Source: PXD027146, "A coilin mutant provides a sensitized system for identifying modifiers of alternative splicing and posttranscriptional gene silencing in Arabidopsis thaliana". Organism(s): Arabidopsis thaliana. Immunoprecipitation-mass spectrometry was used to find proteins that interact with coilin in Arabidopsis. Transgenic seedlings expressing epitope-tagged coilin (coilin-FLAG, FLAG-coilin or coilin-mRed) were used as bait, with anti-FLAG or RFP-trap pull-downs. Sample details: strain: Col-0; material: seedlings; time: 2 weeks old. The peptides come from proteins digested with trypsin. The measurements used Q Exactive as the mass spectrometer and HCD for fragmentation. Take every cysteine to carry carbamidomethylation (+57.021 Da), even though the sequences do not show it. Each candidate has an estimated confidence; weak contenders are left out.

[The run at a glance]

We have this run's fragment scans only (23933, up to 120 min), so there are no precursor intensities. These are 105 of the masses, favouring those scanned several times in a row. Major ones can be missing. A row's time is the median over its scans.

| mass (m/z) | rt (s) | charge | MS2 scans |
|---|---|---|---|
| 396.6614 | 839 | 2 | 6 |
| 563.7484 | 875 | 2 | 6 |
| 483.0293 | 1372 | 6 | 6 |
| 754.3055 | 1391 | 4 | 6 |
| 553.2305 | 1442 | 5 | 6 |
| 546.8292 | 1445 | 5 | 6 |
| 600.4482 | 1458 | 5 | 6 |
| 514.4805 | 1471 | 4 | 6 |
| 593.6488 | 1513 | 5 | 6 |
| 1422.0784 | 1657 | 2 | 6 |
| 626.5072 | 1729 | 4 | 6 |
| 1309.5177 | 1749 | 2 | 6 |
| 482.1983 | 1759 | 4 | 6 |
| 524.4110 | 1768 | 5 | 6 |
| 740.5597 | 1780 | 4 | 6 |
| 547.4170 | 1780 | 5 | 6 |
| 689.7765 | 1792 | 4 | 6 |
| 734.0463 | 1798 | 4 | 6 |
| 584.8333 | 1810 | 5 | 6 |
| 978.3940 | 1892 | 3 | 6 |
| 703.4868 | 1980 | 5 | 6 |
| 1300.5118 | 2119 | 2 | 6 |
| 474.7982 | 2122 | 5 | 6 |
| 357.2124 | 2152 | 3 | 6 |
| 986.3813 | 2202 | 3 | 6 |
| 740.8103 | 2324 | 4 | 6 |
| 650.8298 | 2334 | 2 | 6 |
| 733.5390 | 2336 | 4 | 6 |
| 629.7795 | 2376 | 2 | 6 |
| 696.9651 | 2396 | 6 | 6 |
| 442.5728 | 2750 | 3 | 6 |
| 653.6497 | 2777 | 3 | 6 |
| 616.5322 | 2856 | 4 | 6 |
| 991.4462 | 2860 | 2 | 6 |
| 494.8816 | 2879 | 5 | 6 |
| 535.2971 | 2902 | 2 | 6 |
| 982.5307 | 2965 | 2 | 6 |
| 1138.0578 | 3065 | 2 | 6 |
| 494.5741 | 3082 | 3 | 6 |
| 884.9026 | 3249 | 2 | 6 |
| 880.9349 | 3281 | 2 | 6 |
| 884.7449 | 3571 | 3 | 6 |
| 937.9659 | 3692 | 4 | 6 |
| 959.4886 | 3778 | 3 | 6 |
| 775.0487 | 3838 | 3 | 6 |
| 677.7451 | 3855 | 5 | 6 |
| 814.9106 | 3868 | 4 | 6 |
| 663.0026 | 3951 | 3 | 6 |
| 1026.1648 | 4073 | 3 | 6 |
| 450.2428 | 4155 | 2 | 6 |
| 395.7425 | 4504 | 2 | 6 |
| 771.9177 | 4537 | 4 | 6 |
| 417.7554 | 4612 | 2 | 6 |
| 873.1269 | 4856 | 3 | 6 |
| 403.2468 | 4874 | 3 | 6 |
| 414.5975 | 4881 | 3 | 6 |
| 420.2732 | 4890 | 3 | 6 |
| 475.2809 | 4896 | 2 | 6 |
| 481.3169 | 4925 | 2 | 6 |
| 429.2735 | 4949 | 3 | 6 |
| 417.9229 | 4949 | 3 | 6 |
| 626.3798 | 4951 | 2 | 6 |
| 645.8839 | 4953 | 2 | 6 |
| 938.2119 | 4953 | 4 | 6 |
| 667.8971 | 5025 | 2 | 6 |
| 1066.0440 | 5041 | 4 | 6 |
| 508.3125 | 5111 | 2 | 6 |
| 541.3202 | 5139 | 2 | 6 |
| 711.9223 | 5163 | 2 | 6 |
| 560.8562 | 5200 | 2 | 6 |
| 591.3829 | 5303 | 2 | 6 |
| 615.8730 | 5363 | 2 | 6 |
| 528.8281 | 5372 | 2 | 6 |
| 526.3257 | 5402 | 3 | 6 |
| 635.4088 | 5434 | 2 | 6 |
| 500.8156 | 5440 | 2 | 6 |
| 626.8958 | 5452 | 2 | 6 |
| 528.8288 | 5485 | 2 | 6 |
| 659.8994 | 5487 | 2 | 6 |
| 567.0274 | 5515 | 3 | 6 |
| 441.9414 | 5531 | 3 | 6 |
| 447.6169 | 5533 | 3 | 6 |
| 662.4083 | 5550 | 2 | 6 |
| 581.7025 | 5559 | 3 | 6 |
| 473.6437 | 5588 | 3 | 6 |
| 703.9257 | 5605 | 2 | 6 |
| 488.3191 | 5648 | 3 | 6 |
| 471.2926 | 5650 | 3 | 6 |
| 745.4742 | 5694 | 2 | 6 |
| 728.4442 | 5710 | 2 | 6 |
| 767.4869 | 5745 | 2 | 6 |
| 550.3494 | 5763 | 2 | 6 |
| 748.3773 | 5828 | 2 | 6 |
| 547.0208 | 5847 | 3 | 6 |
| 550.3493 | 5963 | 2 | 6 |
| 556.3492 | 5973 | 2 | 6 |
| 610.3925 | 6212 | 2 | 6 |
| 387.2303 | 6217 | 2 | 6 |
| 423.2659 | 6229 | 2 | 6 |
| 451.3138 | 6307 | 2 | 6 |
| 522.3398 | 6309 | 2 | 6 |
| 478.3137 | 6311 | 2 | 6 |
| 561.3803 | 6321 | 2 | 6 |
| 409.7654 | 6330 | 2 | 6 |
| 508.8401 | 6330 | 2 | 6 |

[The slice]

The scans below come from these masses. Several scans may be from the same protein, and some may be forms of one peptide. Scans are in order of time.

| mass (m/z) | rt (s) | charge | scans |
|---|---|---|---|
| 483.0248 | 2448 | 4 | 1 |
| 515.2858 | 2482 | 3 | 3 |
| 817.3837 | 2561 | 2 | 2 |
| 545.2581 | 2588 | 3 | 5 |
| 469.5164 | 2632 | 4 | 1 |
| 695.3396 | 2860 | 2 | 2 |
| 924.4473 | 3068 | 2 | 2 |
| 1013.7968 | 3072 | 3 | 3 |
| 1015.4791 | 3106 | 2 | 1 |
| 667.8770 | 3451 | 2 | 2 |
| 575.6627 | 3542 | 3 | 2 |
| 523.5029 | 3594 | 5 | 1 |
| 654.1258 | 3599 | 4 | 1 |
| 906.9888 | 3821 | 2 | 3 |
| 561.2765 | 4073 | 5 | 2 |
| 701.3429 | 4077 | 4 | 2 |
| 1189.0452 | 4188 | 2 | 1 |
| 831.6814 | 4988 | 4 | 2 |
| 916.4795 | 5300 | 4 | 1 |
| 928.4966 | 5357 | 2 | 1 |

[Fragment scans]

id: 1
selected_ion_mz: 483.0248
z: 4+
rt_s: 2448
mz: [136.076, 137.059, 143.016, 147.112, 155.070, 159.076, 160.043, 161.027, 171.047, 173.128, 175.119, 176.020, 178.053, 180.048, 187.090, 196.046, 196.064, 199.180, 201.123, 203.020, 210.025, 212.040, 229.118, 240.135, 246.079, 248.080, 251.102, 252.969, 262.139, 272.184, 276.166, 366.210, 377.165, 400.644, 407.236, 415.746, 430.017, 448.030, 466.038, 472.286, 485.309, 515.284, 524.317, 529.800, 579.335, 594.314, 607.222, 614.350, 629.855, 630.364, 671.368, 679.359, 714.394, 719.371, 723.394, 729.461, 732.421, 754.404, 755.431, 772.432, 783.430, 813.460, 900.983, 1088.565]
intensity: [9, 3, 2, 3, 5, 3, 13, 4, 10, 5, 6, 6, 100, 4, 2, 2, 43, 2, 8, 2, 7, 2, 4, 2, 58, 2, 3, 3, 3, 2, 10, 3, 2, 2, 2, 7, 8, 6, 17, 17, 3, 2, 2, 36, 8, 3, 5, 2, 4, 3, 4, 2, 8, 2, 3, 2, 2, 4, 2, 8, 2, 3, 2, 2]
Labelled peaks: 175.119: y1; 276.166: y2; 366.210: y6++; 415.746: y7++; 472.286: y8++; 529.800: y9++; 579.335: y10++; 629.855: y11++; 515.284: y14+++; 159.076: b2; 485.309: b5; 671.368: b7; 714.394: y6-NH3; 813.460: y7-NH3; 407.236: y7-NH3++; 240.135: b3-H2O; 524.317: b6-H2O; 754.404: b8-H2O
Plausible peptides:
#1 GTVKVGETVDLVGLRETR 0.99
Source protein: Elongation factor Tu, chloroplastic (TUFA, P17745)

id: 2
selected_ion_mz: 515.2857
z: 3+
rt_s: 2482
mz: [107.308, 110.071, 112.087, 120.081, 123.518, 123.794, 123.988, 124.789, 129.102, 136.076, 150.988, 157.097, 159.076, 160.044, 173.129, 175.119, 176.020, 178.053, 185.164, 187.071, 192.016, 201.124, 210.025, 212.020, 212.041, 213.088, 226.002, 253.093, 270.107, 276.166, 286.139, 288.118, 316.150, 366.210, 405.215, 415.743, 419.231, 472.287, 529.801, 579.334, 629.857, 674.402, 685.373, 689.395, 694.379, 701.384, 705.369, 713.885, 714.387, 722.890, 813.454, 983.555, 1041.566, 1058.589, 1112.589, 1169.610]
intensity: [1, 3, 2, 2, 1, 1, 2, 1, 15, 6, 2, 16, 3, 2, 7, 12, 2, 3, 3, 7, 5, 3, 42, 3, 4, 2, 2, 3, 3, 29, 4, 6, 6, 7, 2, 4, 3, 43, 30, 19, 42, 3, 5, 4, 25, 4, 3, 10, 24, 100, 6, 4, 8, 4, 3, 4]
Against scan 1, this peptide measures about 385.23 Da lighter. Shared peaks include scan 1's y1, y2, y6++, y7++, y8++, y9++, y10++ and y11++. Shifted by that mass: that scan's b7 to 286.139 (b3 here).
Labelled peaks: 175.119: y1; 276.166: y2; 366.210: y6++; 415.743: y7++; 472.287: y8++; 1058.589: y9; 529.801: y9++; 579.334: y10++; 629.857: y11++; 694.379: y12++; 722.890: y13++; 157.097: b2; 286.139: b3; 685.373: b13++; 714.387: y6-NH3; 813.454: y7-NH3; 1041.566: y9-NH3; 713.885: y13-H2O++; 129.102: a2; 159.076: int GE-CO; 173.129: int TV-CO; 187.071: int GE; 201.124: int TV; 270.107: int GET-H2O; 288.118: int GET; 316.150: int TVD; 112.087: immonium R-NH3
Plausible peptides:
#1 VGETVDLVGLRETR 0.99
Source protein: Elongation factor Tu, chloroplastic (TUFA, P17745)

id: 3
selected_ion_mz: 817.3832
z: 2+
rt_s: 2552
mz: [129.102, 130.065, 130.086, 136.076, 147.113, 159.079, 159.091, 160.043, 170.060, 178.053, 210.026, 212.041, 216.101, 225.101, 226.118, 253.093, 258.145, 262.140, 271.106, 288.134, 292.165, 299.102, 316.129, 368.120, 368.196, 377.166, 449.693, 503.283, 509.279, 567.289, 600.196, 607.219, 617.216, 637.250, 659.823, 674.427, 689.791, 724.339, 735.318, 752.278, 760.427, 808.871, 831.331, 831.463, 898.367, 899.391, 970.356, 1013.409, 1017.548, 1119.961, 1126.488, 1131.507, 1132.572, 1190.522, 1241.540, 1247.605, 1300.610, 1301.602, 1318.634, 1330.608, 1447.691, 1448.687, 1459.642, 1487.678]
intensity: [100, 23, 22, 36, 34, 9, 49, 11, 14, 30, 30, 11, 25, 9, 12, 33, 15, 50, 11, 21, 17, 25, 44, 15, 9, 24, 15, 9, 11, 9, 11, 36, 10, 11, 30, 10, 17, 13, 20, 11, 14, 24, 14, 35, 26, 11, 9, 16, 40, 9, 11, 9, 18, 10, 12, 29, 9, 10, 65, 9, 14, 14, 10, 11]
Labelled peaks: 147.113: y1; 503.283: y5; 760.427: y7; 831.463: y8; 1017.548: y9; 509.279: y9++; 1132.572: y10; 1247.605: y11; 1318.634: y12; 659.823: y12++; 1447.691: y13; 724.339: y13++; 316.129: b2; 617.216: b5; 1131.507: b9; 1487.678: b13; 129.102: y1-H2O; 130.086: y1-NH3; 258.145: y2-H2O; 1300.610: y12-H2O; 1301.602: y12-NH3; 735.318: b13-H2O++; 288.134: a2; 808.871: precursor-NH3++; 159.091: immonium W; 1448.687: y13 M+1
Plausible peptides:
#1 WEADDWATRGGIEK 0.75
#2 WEADDWATRGGLEK 0.20
The I/L forms fit the peaks equally well.
Source protein: Probable xyloglucan endotransglucosylase/hydrolase protein 7 (XTH7, Q8LER3) (or a close relative)

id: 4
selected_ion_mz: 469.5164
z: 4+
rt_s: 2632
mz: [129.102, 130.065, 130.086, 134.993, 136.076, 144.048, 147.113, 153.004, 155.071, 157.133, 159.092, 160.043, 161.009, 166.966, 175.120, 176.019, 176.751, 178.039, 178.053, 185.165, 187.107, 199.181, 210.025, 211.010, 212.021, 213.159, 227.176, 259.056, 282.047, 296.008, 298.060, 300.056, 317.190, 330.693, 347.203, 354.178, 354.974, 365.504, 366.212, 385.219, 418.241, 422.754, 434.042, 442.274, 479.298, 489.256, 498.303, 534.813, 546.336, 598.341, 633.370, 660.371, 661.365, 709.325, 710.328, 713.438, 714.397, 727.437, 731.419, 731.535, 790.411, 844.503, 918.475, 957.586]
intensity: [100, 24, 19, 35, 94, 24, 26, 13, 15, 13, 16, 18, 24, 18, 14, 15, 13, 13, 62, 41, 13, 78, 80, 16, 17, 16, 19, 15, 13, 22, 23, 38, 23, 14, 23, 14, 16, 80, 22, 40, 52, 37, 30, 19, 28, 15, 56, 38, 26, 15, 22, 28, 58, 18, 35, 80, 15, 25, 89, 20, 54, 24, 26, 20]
Labelled peaks: 175.120: y1; 347.203: y3; 418.241: y4; 546.336: y5; 660.371: y6; 330.693: y6++; 731.419: y7; 366.212: y7++; 844.503: y8; 422.754: y8++; 957.586: y9; 479.298: y9++; 385.219: b3; 498.303: b4; 661.365: b5; 790.411: b6; 918.475: b7; 714.397: y7-NH3; 534.813: y10-NH3++; 633.370: a5; 136.076: immonium Y
Plausible peptides:
#1 IRDLYEQLIANKATAR 0.99
Source protein: Phosphoribulokinase, chloroplastic (At1g32060, P25697)

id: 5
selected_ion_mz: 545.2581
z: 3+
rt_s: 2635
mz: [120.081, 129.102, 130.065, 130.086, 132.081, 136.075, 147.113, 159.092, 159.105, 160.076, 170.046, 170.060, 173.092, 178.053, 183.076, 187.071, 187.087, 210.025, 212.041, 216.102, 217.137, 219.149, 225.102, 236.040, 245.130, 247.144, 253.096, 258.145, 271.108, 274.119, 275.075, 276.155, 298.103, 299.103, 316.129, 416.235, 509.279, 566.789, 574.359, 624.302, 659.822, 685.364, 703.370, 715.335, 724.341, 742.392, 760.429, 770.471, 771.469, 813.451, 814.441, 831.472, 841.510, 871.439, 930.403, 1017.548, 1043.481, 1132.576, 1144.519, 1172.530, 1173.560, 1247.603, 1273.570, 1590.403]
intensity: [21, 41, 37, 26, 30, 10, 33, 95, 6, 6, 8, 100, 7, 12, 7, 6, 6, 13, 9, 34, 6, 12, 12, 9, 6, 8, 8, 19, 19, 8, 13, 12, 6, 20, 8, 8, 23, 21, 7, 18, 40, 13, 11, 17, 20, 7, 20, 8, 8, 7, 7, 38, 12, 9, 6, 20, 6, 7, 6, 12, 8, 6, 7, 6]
Labelled peaks: 147.113: y1; 276.155: y2; 760.429: y7; 831.472: y8; 416.235: y8++; 1017.548: y9; 509.279: y9++; 1132.576: y10; 566.789: y10++; 1247.603: y11; 624.302: y11++; 659.822: y12++; 724.341: y13++; 316.129: b2; 129.102: y1-H2O; 130.086: y1-NH3; 258.145: y2-H2O; 813.451: y8-H2O; 814.441: y8-NH3; 715.335: y13-H2O++; 173.092: int AT; 187.071: int AD; 159.092: immonium W
Plausible peptides:
#1 WEADDWATRGGIEK 0.75
#2 WEADDWATRGGLEK 0.20
The I/L forms fit the peaks equally well.
Source protein: Probable xyloglucan endotransglucosylase/hydrolase protein 7 (XTH7, Q8LER3) (or a close relative)

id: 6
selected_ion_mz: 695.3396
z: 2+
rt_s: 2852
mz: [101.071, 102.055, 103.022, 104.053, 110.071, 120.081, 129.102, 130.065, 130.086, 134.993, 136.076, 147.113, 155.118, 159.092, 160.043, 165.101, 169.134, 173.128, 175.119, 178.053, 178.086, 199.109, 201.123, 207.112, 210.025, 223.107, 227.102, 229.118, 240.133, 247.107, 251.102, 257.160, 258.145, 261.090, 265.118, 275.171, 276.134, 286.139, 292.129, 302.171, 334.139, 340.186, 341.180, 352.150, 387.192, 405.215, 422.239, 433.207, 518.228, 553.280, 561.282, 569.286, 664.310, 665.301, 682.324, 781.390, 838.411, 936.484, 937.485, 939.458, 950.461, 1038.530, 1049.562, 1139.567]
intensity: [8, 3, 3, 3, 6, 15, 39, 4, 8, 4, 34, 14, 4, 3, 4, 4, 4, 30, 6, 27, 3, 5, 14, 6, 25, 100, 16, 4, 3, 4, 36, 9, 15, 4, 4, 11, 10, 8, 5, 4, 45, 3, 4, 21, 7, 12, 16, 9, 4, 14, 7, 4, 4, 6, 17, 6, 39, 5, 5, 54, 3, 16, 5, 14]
Labelled peaks: 147.113: y1; 275.171: y2; 422.239: y3; 553.280: y4; 682.324: y5; 781.390: y6; 838.411: y7; 939.458: y8; 1038.530: y9; 1139.567: y10; 251.102: b2; 352.150: b3; 129.102: y1-H2O; 130.086: y1-NH3; 257.160: y2-H2O; 258.145: y2-NH3; 405.215: y3-NH3; 664.310: y5-H2O; 665.301: y5-NH3; 561.282: y10-H2O++; 334.139: b3-H2O; 433.207: b4-H2O; 223.107: a2; 173.128: int TV-CO; 201.123: int TV; 229.118: int VE; 247.107: int YT-H2O; 261.090: int EM; 265.118: int YT; 276.134: int FQ; 286.139: int GVE; 302.171: int TVT; 101.071: immonium Q; 102.055: immonium E; 104.053: immonium M; 120.081: immonium F; 136.076: immonium Y
Plausible peptides:
#1 SYTVTGVEMFQK 0.99
Source protein: Elongation factor Tu, chloroplastic (TUFA, P17745)

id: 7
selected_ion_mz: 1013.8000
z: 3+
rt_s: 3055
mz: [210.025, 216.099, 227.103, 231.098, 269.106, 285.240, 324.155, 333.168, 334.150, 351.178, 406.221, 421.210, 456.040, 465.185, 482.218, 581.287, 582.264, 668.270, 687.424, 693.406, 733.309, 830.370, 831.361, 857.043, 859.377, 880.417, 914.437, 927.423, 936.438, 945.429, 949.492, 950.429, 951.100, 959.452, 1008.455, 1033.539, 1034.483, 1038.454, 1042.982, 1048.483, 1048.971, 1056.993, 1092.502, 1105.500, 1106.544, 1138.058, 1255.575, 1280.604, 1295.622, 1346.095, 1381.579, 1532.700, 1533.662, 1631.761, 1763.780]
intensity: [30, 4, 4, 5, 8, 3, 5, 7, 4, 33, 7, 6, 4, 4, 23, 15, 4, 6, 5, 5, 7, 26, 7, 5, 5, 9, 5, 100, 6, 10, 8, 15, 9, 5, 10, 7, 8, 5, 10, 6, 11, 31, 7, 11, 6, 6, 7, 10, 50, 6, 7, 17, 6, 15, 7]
Labelled peaks: 830.370: y8; 927.423: y9; 351.178: b3; 482.218: b4; 581.287: b5; 859.377: b7; 1056.993: b17++; 1105.500: b18++; 333.168: b3-H2O; 334.150: b3-NH3; 1048.483: b17-NH3++; 216.099: int SAG; 227.103: int PE; 269.106: int HM; 324.155: int PPE; 421.210: int PPPE; 668.270: int PPPECS
Plausible peptides:
#1 VNHMVYDYCTDKSRFPVPPPECSAGI 0.90
Source protein: Probable xyloglucan endotransglucosylase/hydrolase protein 7 (XTH7, Q8LER3)

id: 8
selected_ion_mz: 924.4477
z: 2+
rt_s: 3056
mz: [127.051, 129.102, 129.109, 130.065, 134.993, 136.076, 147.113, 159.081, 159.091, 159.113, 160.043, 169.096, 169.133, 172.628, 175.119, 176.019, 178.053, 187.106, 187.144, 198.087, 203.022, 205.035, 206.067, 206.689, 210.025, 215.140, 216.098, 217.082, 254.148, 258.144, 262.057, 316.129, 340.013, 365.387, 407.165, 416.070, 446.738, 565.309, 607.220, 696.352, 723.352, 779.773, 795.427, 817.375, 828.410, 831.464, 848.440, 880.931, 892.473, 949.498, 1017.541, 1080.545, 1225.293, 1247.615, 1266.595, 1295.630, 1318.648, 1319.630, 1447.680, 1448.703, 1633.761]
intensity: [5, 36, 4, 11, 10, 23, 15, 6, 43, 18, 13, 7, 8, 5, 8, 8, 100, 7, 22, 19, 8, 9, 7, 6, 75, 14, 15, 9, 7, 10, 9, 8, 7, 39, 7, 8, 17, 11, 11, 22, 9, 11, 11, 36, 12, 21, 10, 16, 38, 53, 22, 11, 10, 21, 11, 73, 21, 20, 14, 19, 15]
Labelled peaks: 147.113: y1; 831.464: y8; 1017.541: y9; 1247.615: y11; 1318.648: y12; 1447.680: y13; 1633.761: y14; 817.375: y14++; 215.140: b2; 129.102: y1-H2O; 258.144: y2-H2O; 187.144: a2; 159.091: immonium W
Plausible peptides:
#1 TLWEADDWATRGGIEK 0.70
#2 TLWEADDWATRGGLEK 0.20
The I/L forms fit the peaks equally well.
Source protein: Probable xyloglucan endotransglucosylase/hydrolase protein 7 (XTH7, Q8LER3) (or a close relative)

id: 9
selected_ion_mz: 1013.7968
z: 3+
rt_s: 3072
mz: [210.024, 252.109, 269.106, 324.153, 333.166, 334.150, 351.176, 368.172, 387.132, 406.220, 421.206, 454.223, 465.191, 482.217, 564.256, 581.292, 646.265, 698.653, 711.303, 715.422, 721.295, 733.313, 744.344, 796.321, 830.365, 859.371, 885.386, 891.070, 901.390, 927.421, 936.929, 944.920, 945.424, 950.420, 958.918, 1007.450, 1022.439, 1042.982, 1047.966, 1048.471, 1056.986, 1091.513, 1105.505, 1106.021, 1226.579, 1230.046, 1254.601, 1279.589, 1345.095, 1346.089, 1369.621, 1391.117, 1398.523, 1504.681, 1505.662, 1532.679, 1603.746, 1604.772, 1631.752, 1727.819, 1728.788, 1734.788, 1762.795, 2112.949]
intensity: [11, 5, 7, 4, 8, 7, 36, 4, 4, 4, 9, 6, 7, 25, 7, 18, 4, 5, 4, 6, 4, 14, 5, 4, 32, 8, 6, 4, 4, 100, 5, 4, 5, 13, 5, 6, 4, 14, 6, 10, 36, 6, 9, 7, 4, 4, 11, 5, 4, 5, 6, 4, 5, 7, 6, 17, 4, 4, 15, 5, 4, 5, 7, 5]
The same precursor as scan 7 and at about the same time. Shared peaks include that scan's b3, b4, b7, b17++, b18++, y8 and y9.
Labelled peaks: 733.313: y7; 830.365: y8; 927.421: y9; 1230.046: y21++; 1279.589: y22++; 1345.095: y23++; 351.176: b3; 482.217: b4; 744.344: b6; 859.371: b7; 1022.439: b8; 1398.523: b11; 885.386: b14++; 958.918: b15++; 1007.450: b16++; 2112.949: b17; 1056.986: b17++; 1105.505: b18++; 333.166: b3-H2O; 334.150: b3-NH3; 465.191: b4-NH3; 564.256: b5-NH3; 1047.966: b17-H2O++; 1048.471: b17-NH3++; 454.223: a4; 252.109: int NH; 269.106: int HM; 324.153: int PPE; 368.172: int HMV; 387.132: int PEC; 421.206: int PPPE
Plausible peptides:
#1 VNHMVYDYCTDKSRFPVPPPECSAGI 0.98
Source protein: Probable xyloglucan endotransglucosylase/hydrolase protein 7 (XTH7, Q8LER3)

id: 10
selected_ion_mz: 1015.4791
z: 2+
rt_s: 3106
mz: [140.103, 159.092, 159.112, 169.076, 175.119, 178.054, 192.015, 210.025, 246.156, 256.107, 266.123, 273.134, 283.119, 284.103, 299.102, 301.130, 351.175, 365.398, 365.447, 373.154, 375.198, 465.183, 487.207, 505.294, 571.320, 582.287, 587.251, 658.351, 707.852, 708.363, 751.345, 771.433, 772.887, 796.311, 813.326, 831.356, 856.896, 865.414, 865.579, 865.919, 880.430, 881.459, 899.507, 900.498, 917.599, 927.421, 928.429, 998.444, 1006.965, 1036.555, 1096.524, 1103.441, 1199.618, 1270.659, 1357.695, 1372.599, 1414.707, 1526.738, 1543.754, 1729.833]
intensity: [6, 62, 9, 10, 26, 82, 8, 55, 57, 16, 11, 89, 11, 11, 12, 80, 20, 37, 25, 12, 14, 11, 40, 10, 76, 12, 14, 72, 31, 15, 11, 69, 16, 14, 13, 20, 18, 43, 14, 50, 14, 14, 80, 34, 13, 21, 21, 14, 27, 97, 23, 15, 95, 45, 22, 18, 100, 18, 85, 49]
Labelled peaks: 175.119: y1; 246.156: y2; 375.198: y3; 571.320: y5; 658.351: y6; 771.433: y7; 899.507: y8; 1036.555: y9; 1199.618: y10; 1270.659: y11; 1357.695: y12; 1414.707: y13; 707.852: y13++; 1543.754: y14; 1729.833: y15; 865.414: y15++; 301.130: b2; 487.207: b3; 831.356: b7; 1372.599: b11; 928.429: b16++; 1526.738: y14-NH3; 856.896: y15-NH3++; 283.119: b2-H2O; 284.103: b2-NH3; 813.326: b7-H2O; 273.134: a2; 1006.965: precursor-NH3++; 266.123: int HQ; 373.154: int WEG; 159.092: immonium W; 865.919: y15++ M+1
Plausible peptides:
#1 NWWEGSAYHQLSPVEAR 0.99
Source protein: Probable xyloglucan endotransglucosylase/hydrolase protein 7 (XTH7, Q8LER3)

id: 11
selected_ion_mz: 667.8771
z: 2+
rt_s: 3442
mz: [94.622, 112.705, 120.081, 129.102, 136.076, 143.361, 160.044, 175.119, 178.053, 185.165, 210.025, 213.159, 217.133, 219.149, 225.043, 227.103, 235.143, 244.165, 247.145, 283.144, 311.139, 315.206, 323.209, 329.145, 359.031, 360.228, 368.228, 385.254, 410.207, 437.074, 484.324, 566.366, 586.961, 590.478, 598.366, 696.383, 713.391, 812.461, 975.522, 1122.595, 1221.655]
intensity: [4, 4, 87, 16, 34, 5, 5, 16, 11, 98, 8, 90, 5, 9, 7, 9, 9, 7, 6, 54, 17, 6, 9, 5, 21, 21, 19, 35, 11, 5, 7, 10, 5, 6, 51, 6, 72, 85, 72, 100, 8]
Labelled peaks: 175.119: y1; 385.254: y3; 484.324: y4; 598.366: y5; 713.391: y6; 812.461: y7; 975.522: y8; 1122.595: y9; 1221.655: y10; 213.159: b2; 360.228: b3; 368.228: y3-NH3; 185.165: a2; 219.149: int VF-CO; 247.145: int VF; 283.144: int FY-CO; 311.139: int FY; 329.145: int VDN; 410.207: int VFY; 120.081: immonium F; 136.076: immonium Y
Plausible peptides:
#1 IVFYVDNVPIR 0.99
Source protein: Probable xyloglucan endotransglucosylase/hydrolase protein 7 (XTH7, Q8LER3)

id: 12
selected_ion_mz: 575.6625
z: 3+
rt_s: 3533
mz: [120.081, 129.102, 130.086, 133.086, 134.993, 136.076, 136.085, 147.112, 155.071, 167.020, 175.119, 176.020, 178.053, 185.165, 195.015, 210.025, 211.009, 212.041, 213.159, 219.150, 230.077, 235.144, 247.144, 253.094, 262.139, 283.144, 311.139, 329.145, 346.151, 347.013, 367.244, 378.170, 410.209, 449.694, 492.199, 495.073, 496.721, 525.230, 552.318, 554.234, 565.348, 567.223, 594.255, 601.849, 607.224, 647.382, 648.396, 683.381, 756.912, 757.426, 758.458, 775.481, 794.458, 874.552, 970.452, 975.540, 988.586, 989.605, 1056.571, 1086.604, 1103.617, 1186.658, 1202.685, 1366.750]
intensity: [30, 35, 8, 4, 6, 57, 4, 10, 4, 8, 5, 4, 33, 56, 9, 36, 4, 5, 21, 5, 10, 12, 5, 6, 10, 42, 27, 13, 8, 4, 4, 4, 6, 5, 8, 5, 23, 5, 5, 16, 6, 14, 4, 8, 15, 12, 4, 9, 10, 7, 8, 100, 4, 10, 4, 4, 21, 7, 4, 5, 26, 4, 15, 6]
Relative to scan 11, the neutral mass is about 390.23 Da heavier. Recurring here: scan 11's b2. Moved by the same mass: that scan's y1 to 565.348 (y4 here), y3 to 775.481 (y6 here), y4 to 874.552 (y7 here), y5 to 988.586 (y8 here), y6 to 1103.617 (y9 here).
Labelled peaks: 147.112: y1; 565.348: y4; 775.481: y6; 874.552: y7; 988.586: y8; 1103.617: y9; 552.318: y9++; 1202.685: y10; 601.849: y10++; 683.381: y11++; 756.912: y12++; 213.159: b2; 129.102: y1-H2O; 130.086: y1-NH3; 758.458: y6-NH3; 1086.604: y9-NH3; 185.165: a2; 219.150: int VF-CO; 230.077: int DN; 247.144: int VF; 283.144: int FY-CO; 311.139: int FY; 329.145: int VDN; 367.244: int PIR; 410.209: int VFY; 525.230: int FYVD; 120.081: immonium F; 136.076: immonium Y
Plausible peptides:
#1 IVFYVDNVPIRVYK 0.99
Source protein: Probable xyloglucan endotransglucosylase/hydrolase protein 7 (XTH7, Q8LER3)

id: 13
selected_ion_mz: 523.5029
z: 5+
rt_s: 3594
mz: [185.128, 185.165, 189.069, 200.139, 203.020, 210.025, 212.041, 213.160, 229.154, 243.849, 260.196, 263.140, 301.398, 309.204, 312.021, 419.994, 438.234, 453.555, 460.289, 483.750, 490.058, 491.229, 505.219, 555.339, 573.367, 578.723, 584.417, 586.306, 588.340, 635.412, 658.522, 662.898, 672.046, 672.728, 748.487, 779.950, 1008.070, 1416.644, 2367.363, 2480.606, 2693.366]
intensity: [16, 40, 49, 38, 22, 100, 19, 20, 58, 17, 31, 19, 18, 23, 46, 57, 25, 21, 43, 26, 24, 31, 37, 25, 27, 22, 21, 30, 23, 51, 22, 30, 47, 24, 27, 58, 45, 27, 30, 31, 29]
Labelled peaks: 260.196: y2; 635.412: y5; 748.487: y6; 662.898: y11++; 779.950: y13++; 672.046: y18+++; 189.069: b2
Plausible peptides:
#1 GMVLAKPGSITPHTKFEAIIYVLK 0.90
Source protein: Elongation factor Tu, chloroplastic (TUFA, P17745)

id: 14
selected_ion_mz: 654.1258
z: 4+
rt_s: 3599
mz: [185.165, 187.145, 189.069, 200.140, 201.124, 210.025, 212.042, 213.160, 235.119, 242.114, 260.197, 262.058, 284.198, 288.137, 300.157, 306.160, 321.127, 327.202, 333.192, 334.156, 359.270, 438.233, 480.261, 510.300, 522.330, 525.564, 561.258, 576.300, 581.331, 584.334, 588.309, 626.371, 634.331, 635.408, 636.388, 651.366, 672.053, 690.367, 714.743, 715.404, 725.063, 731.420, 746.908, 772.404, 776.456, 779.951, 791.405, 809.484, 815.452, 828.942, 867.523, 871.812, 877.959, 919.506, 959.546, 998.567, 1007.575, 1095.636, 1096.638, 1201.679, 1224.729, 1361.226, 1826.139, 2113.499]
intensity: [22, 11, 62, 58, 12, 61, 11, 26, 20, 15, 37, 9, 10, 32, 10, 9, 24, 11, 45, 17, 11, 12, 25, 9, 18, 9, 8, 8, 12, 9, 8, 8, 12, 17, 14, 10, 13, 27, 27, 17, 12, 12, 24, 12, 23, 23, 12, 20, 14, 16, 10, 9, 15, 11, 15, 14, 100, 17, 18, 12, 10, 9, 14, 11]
The same neutral mass as scan 13, at another charge and at about the same time. The peaks in common include scan 13's b2, y2, y5, y13++ and y18+++.
Labelled peaks: 260.197: y2; 359.270: y3; 522.330: y4; 635.408: y5; 1095.636: y9; 731.420: y12++; 779.951: y13++; 1007.575: y18++; 672.053: y18+++; 714.743: y19+++; 189.069: b2; 288.137: b3; 998.567: y18-H2O++; 242.114: int PGS; 284.198: int VLA; 1096.638: y9 M+1
Plausible peptides:
#1 GMVLAKPGSITPHTKFEAIIYVLK 0.90
Source protein: Elongation factor Tu, chloroplastic (TUFA, P17745)

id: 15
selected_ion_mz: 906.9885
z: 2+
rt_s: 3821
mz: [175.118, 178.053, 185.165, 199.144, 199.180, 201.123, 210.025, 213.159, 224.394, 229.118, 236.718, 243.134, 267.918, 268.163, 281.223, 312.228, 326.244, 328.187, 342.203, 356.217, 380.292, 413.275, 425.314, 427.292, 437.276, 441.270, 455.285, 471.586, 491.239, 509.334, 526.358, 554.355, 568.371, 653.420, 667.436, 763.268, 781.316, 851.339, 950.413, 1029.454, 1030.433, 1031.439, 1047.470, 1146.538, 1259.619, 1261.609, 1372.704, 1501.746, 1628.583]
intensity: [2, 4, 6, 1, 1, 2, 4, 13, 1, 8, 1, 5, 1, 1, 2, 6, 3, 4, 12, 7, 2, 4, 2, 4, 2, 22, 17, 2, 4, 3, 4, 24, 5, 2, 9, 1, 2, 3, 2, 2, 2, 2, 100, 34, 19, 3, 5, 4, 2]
Labelled peaks: 175.118: y1; 491.239: y4; 950.413: y8; 1047.470: y9; 1146.538: y10; 1259.619: y11; 1372.704: y12; 1501.746: y13; 213.159: b2; 312.228: b3; 441.270: b4; 554.355: b5; 667.436: b6; 1029.454: y9-H2O; 1030.433: y9-NH3; 185.165: a2; 413.275: a4; 526.358: a5; 199.144: int VV; 201.123: int VE-CO; 229.118: int VE; 243.134: int EL; 268.163: int PVA; 326.244: int LIV; 328.187: int VVE; 342.203: int VEL; 356.217: int ELI; 455.285: int VELI; 1031.439: y9-NH3 M+1
Plausible peptides:
#1 IVVELIVPVACEQGMR 0.99
Source protein: Elongation factor Tu, chloroplastic (TUFA, P17745)

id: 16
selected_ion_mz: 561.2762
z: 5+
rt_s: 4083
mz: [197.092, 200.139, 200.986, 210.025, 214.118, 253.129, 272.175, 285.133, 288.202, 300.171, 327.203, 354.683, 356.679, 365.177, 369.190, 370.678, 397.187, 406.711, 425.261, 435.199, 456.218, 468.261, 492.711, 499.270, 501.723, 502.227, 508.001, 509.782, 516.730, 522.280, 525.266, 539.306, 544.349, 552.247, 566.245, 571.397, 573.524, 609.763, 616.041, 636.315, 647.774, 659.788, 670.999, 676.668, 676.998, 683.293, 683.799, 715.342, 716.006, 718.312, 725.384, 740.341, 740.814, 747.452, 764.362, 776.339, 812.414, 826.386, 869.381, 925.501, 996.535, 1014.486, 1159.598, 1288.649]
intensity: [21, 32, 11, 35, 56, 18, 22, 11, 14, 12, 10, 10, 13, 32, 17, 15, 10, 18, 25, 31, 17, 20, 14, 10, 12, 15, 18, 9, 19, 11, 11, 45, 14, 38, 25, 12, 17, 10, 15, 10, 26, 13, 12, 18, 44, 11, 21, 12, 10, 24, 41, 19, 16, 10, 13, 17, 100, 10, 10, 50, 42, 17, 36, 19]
Labelled peaks: 288.202: y2; 425.261: y3; 539.306: y4; 725.384: y5; 812.414: y6; 406.711: y6++; 925.501: y7; 996.535: y8; 1159.598: y9; 1288.649: y10; 1014.486: y16++; 676.668: y16+++; 214.118: b2; 327.203: b3; 522.280: y4-NH3; 354.683: y5-NH3++; 636.315: y10-NH3++; 197.092: b2-NH3; 272.175: int LW-CO; 285.133: int FH; 300.171: int LW; 456.218: int DPSR
Plausible peptides:
#1 VNLWFDPSRDFHEYAISWNHLR 0.99
Source protein: Probable xyloglucan endotransglucosylase/hydrolase protein 7 (XTH7, Q8LER3)

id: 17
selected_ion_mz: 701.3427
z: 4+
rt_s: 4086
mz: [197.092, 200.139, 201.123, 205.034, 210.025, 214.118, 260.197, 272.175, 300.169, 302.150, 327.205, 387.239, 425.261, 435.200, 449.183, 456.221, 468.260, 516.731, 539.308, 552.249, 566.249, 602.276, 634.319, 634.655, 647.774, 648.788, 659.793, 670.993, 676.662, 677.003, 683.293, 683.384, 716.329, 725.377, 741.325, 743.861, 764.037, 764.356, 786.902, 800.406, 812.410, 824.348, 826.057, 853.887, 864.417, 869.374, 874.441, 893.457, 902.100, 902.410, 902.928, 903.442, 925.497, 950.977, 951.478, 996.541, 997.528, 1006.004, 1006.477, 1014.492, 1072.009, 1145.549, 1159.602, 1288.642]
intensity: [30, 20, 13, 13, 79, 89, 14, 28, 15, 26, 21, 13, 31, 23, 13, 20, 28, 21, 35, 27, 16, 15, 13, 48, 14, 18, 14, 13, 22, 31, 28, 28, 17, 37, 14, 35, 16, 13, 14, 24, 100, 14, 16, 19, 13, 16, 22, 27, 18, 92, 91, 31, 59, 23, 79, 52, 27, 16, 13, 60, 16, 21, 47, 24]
The same neutral mass as scan 16, at another charge and at about the same time. Recurring here: scan 16's y5, y6, y7, y8, y9, y10, y16++ and y16+++.
Labelled peaks: 425.261: y3; 539.308: y4; 725.377: y5; 812.410: y6; 925.497: y7; 996.541: y8; 1159.602: y9; 1288.642: y10; 786.902: y12++; 1014.492: y16++; 676.662: y16+++; 1072.009: y17++; 1145.549: y18++; 764.037: y18+++; 826.057: y19+++; 214.118: b2; 327.205: b3; 197.092: b2-NH3; 449.183: int WFD; 456.221: int DPSR; 677.003: y16+++ M+1
Plausible peptides:
#1 VNLWFDPSRDFHEYAISWNHLR 0.99
Source protein: Probable xyloglucan endotransglucosylase/hydrolase protein 7 (XTH7, Q8LER3)

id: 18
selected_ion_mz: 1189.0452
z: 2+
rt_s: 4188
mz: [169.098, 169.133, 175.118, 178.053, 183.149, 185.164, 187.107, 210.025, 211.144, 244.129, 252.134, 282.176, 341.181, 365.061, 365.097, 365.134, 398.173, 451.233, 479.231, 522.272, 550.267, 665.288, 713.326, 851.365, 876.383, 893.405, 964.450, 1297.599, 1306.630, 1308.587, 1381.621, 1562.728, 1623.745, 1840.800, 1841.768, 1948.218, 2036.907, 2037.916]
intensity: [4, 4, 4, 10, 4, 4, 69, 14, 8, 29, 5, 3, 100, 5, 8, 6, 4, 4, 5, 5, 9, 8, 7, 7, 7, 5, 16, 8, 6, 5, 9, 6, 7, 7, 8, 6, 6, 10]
Labelled peaks: 187.107: y2; 244.129: y3; 341.181: y4; 169.098: b2; 479.231: b4; 550.267: b5; 713.326: b6; 876.383: b7; 1381.621: b11; 1623.745: b13; 1840.800: b15; 2036.907: b17; 451.233: a4; 522.272: a5; 252.134: int PGP; 398.173: int YAY; 2037.916: b17 M+1
Plausible peptides:
#1 APFYAYYKDFDIEGCPVPGPA 0.99
Source protein: Probable xyloglucan endotransglucosylase/hydrolase protein 7 (XTH7, Q8LER3)

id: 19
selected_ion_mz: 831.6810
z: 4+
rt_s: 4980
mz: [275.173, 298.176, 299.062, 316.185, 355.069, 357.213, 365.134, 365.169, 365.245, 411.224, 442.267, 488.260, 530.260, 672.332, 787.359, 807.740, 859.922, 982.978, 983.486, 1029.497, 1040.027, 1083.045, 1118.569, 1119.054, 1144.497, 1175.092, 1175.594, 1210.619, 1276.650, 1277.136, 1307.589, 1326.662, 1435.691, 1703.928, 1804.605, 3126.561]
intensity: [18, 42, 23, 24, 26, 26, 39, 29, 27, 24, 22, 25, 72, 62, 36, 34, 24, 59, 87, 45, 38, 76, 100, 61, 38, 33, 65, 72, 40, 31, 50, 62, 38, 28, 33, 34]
Labelled peaks: 530.260: y4; 672.332: y6; 787.359: y7; 1029.497: y9; 1144.497: y10; 1307.589: y11; 1435.691: y12; 982.978: y18++; 1083.045: y20++; 1118.569: y21++; 1175.092: y22++; 1210.619: y23++; 1326.662: y25++; 316.185: b3; 298.176: b3-H2O; 357.213: int LTAA; 983.486: y18++ M+1; 1175.594: y22++ M+1
Plausible peptides:
#1 TTLTAALTMALASIGSSVAKKYDEIDAAPEER 0.90
Source protein: Elongation factor Tu, chloroplastic (TUFA, P17745)

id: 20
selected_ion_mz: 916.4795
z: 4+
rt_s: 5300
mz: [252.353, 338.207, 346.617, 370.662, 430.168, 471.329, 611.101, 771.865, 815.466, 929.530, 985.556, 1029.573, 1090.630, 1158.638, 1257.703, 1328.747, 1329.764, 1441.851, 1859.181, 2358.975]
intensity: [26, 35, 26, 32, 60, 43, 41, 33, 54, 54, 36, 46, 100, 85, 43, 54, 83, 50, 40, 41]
Labelled peaks: 471.329: y4; 815.466: y7; 1029.573: y9; 1158.638: y10; 1257.703: y11; 1328.747: y12; 1441.851: y13; 985.556: y19++; 1090.630: y21++; 338.207: b3-H2O
Plausible peptides:
#1 ELLSSYEFNGDDIPIISGSALLAVETLTENPKVK 0.90
Source protein: Elongation factor Tu, chloroplastic (TUFA, P17745)

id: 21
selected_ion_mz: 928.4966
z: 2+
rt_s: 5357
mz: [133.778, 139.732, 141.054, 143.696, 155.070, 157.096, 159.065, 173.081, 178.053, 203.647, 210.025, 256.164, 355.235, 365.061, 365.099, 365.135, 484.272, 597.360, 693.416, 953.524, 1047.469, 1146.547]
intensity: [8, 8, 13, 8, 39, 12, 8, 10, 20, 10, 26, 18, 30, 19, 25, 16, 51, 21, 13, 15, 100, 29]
Labelled peaks: 1047.469: y9; 1146.547: y10; 157.096: b1; 256.164: b2; 355.235: b3; 484.272: b4; 597.360: b5
Plausible peptides:
#1 [+43.0058]-IVVELIVPVACEQGMR 0.40
Source protein: Elongation factor Tu, chloroplastic (TUFA, P17745), if the peptide is right

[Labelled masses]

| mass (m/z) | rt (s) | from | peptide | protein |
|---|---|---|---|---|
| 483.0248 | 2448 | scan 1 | GTVKVGETVDLVGLRETR | TUFA |
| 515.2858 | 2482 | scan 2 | VGETVDLVGLRETR | TUFA |
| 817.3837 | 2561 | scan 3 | WEADDWATRGGIEK (I or L uncertain) | XTH7 (or a close relative) |
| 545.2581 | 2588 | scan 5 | WEADDWATRGGIEK (I or L uncertain) | XTH7 (or a close relative) |
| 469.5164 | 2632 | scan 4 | IRDLYEQLIANKATAR | At1g32060 |
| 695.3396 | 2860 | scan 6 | SYTVTGVEMFQK | TUFA |
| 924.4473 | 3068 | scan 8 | TLWEADDWATRGGIEK (I or L uncertain) | XTH7 (or a close relative) |
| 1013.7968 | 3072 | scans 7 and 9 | VNHMVYDYCTDKSRFPVPPPECSAGI | XTH7 |
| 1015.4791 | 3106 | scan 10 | NWWEGSAYHQLSPVEAR | XTH7 |
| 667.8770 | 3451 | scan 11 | IVFYVDNVPIR | XTH7 |
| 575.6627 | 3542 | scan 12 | IVFYVDNVPIRVYK | XTH7 |
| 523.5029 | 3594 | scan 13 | GMVLAKPGSITPHTKFEAIIYVLK | TUFA |
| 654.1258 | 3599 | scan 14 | GMVLAKPGSITPHTKFEAIIYVLK | TUFA |
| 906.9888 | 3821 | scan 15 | IVVELIVPVACEQGMR | TUFA |
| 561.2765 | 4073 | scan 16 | VNLWFDPSRDFHEYAISWNHLR | XTH7 |
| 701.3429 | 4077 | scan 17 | VNLWFDPSRDFHEYAISWNHLR | XTH7 |
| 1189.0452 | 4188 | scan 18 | APFYAYYKDFDIEGCPVPGPA | XTH7 |
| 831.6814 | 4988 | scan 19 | TTLTAALTMALASIGSSVAKKYDEIDAAPEER | TUFA |
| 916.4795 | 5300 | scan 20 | ELLSSYEFNGDDIPIISGSALLAVETLTENPKVK | TUFA |
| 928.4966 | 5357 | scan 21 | [+43.0058]-IVVELIVPVACEQGMR (only a guess) | TUFA, if the peptide is right |

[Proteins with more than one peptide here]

- Scans 1, 2, 6, 13, 14, 15, 19 and 20: 7 peptides of Elongation factor Tu, chloroplastic (TUFA, P17745). These scans cover residues 93-124, 223-256, 312-341, 367-390 and 441-456 of its 476 residues. Scan 21 may belong here too.
- Scans 3, 5, 7, 8, 9, 10, 11, 12, 16, 17 and 18: 8 peptides of Probable xyloglucan endotransglucosylase/hydrolase protein 7 (XTH7, Q8LER3). These scans cover residues 141-176, 196-211, 217-237, 245-261 and 268-293 of its 293 residues. 2 of the peptides could also come from a close relative.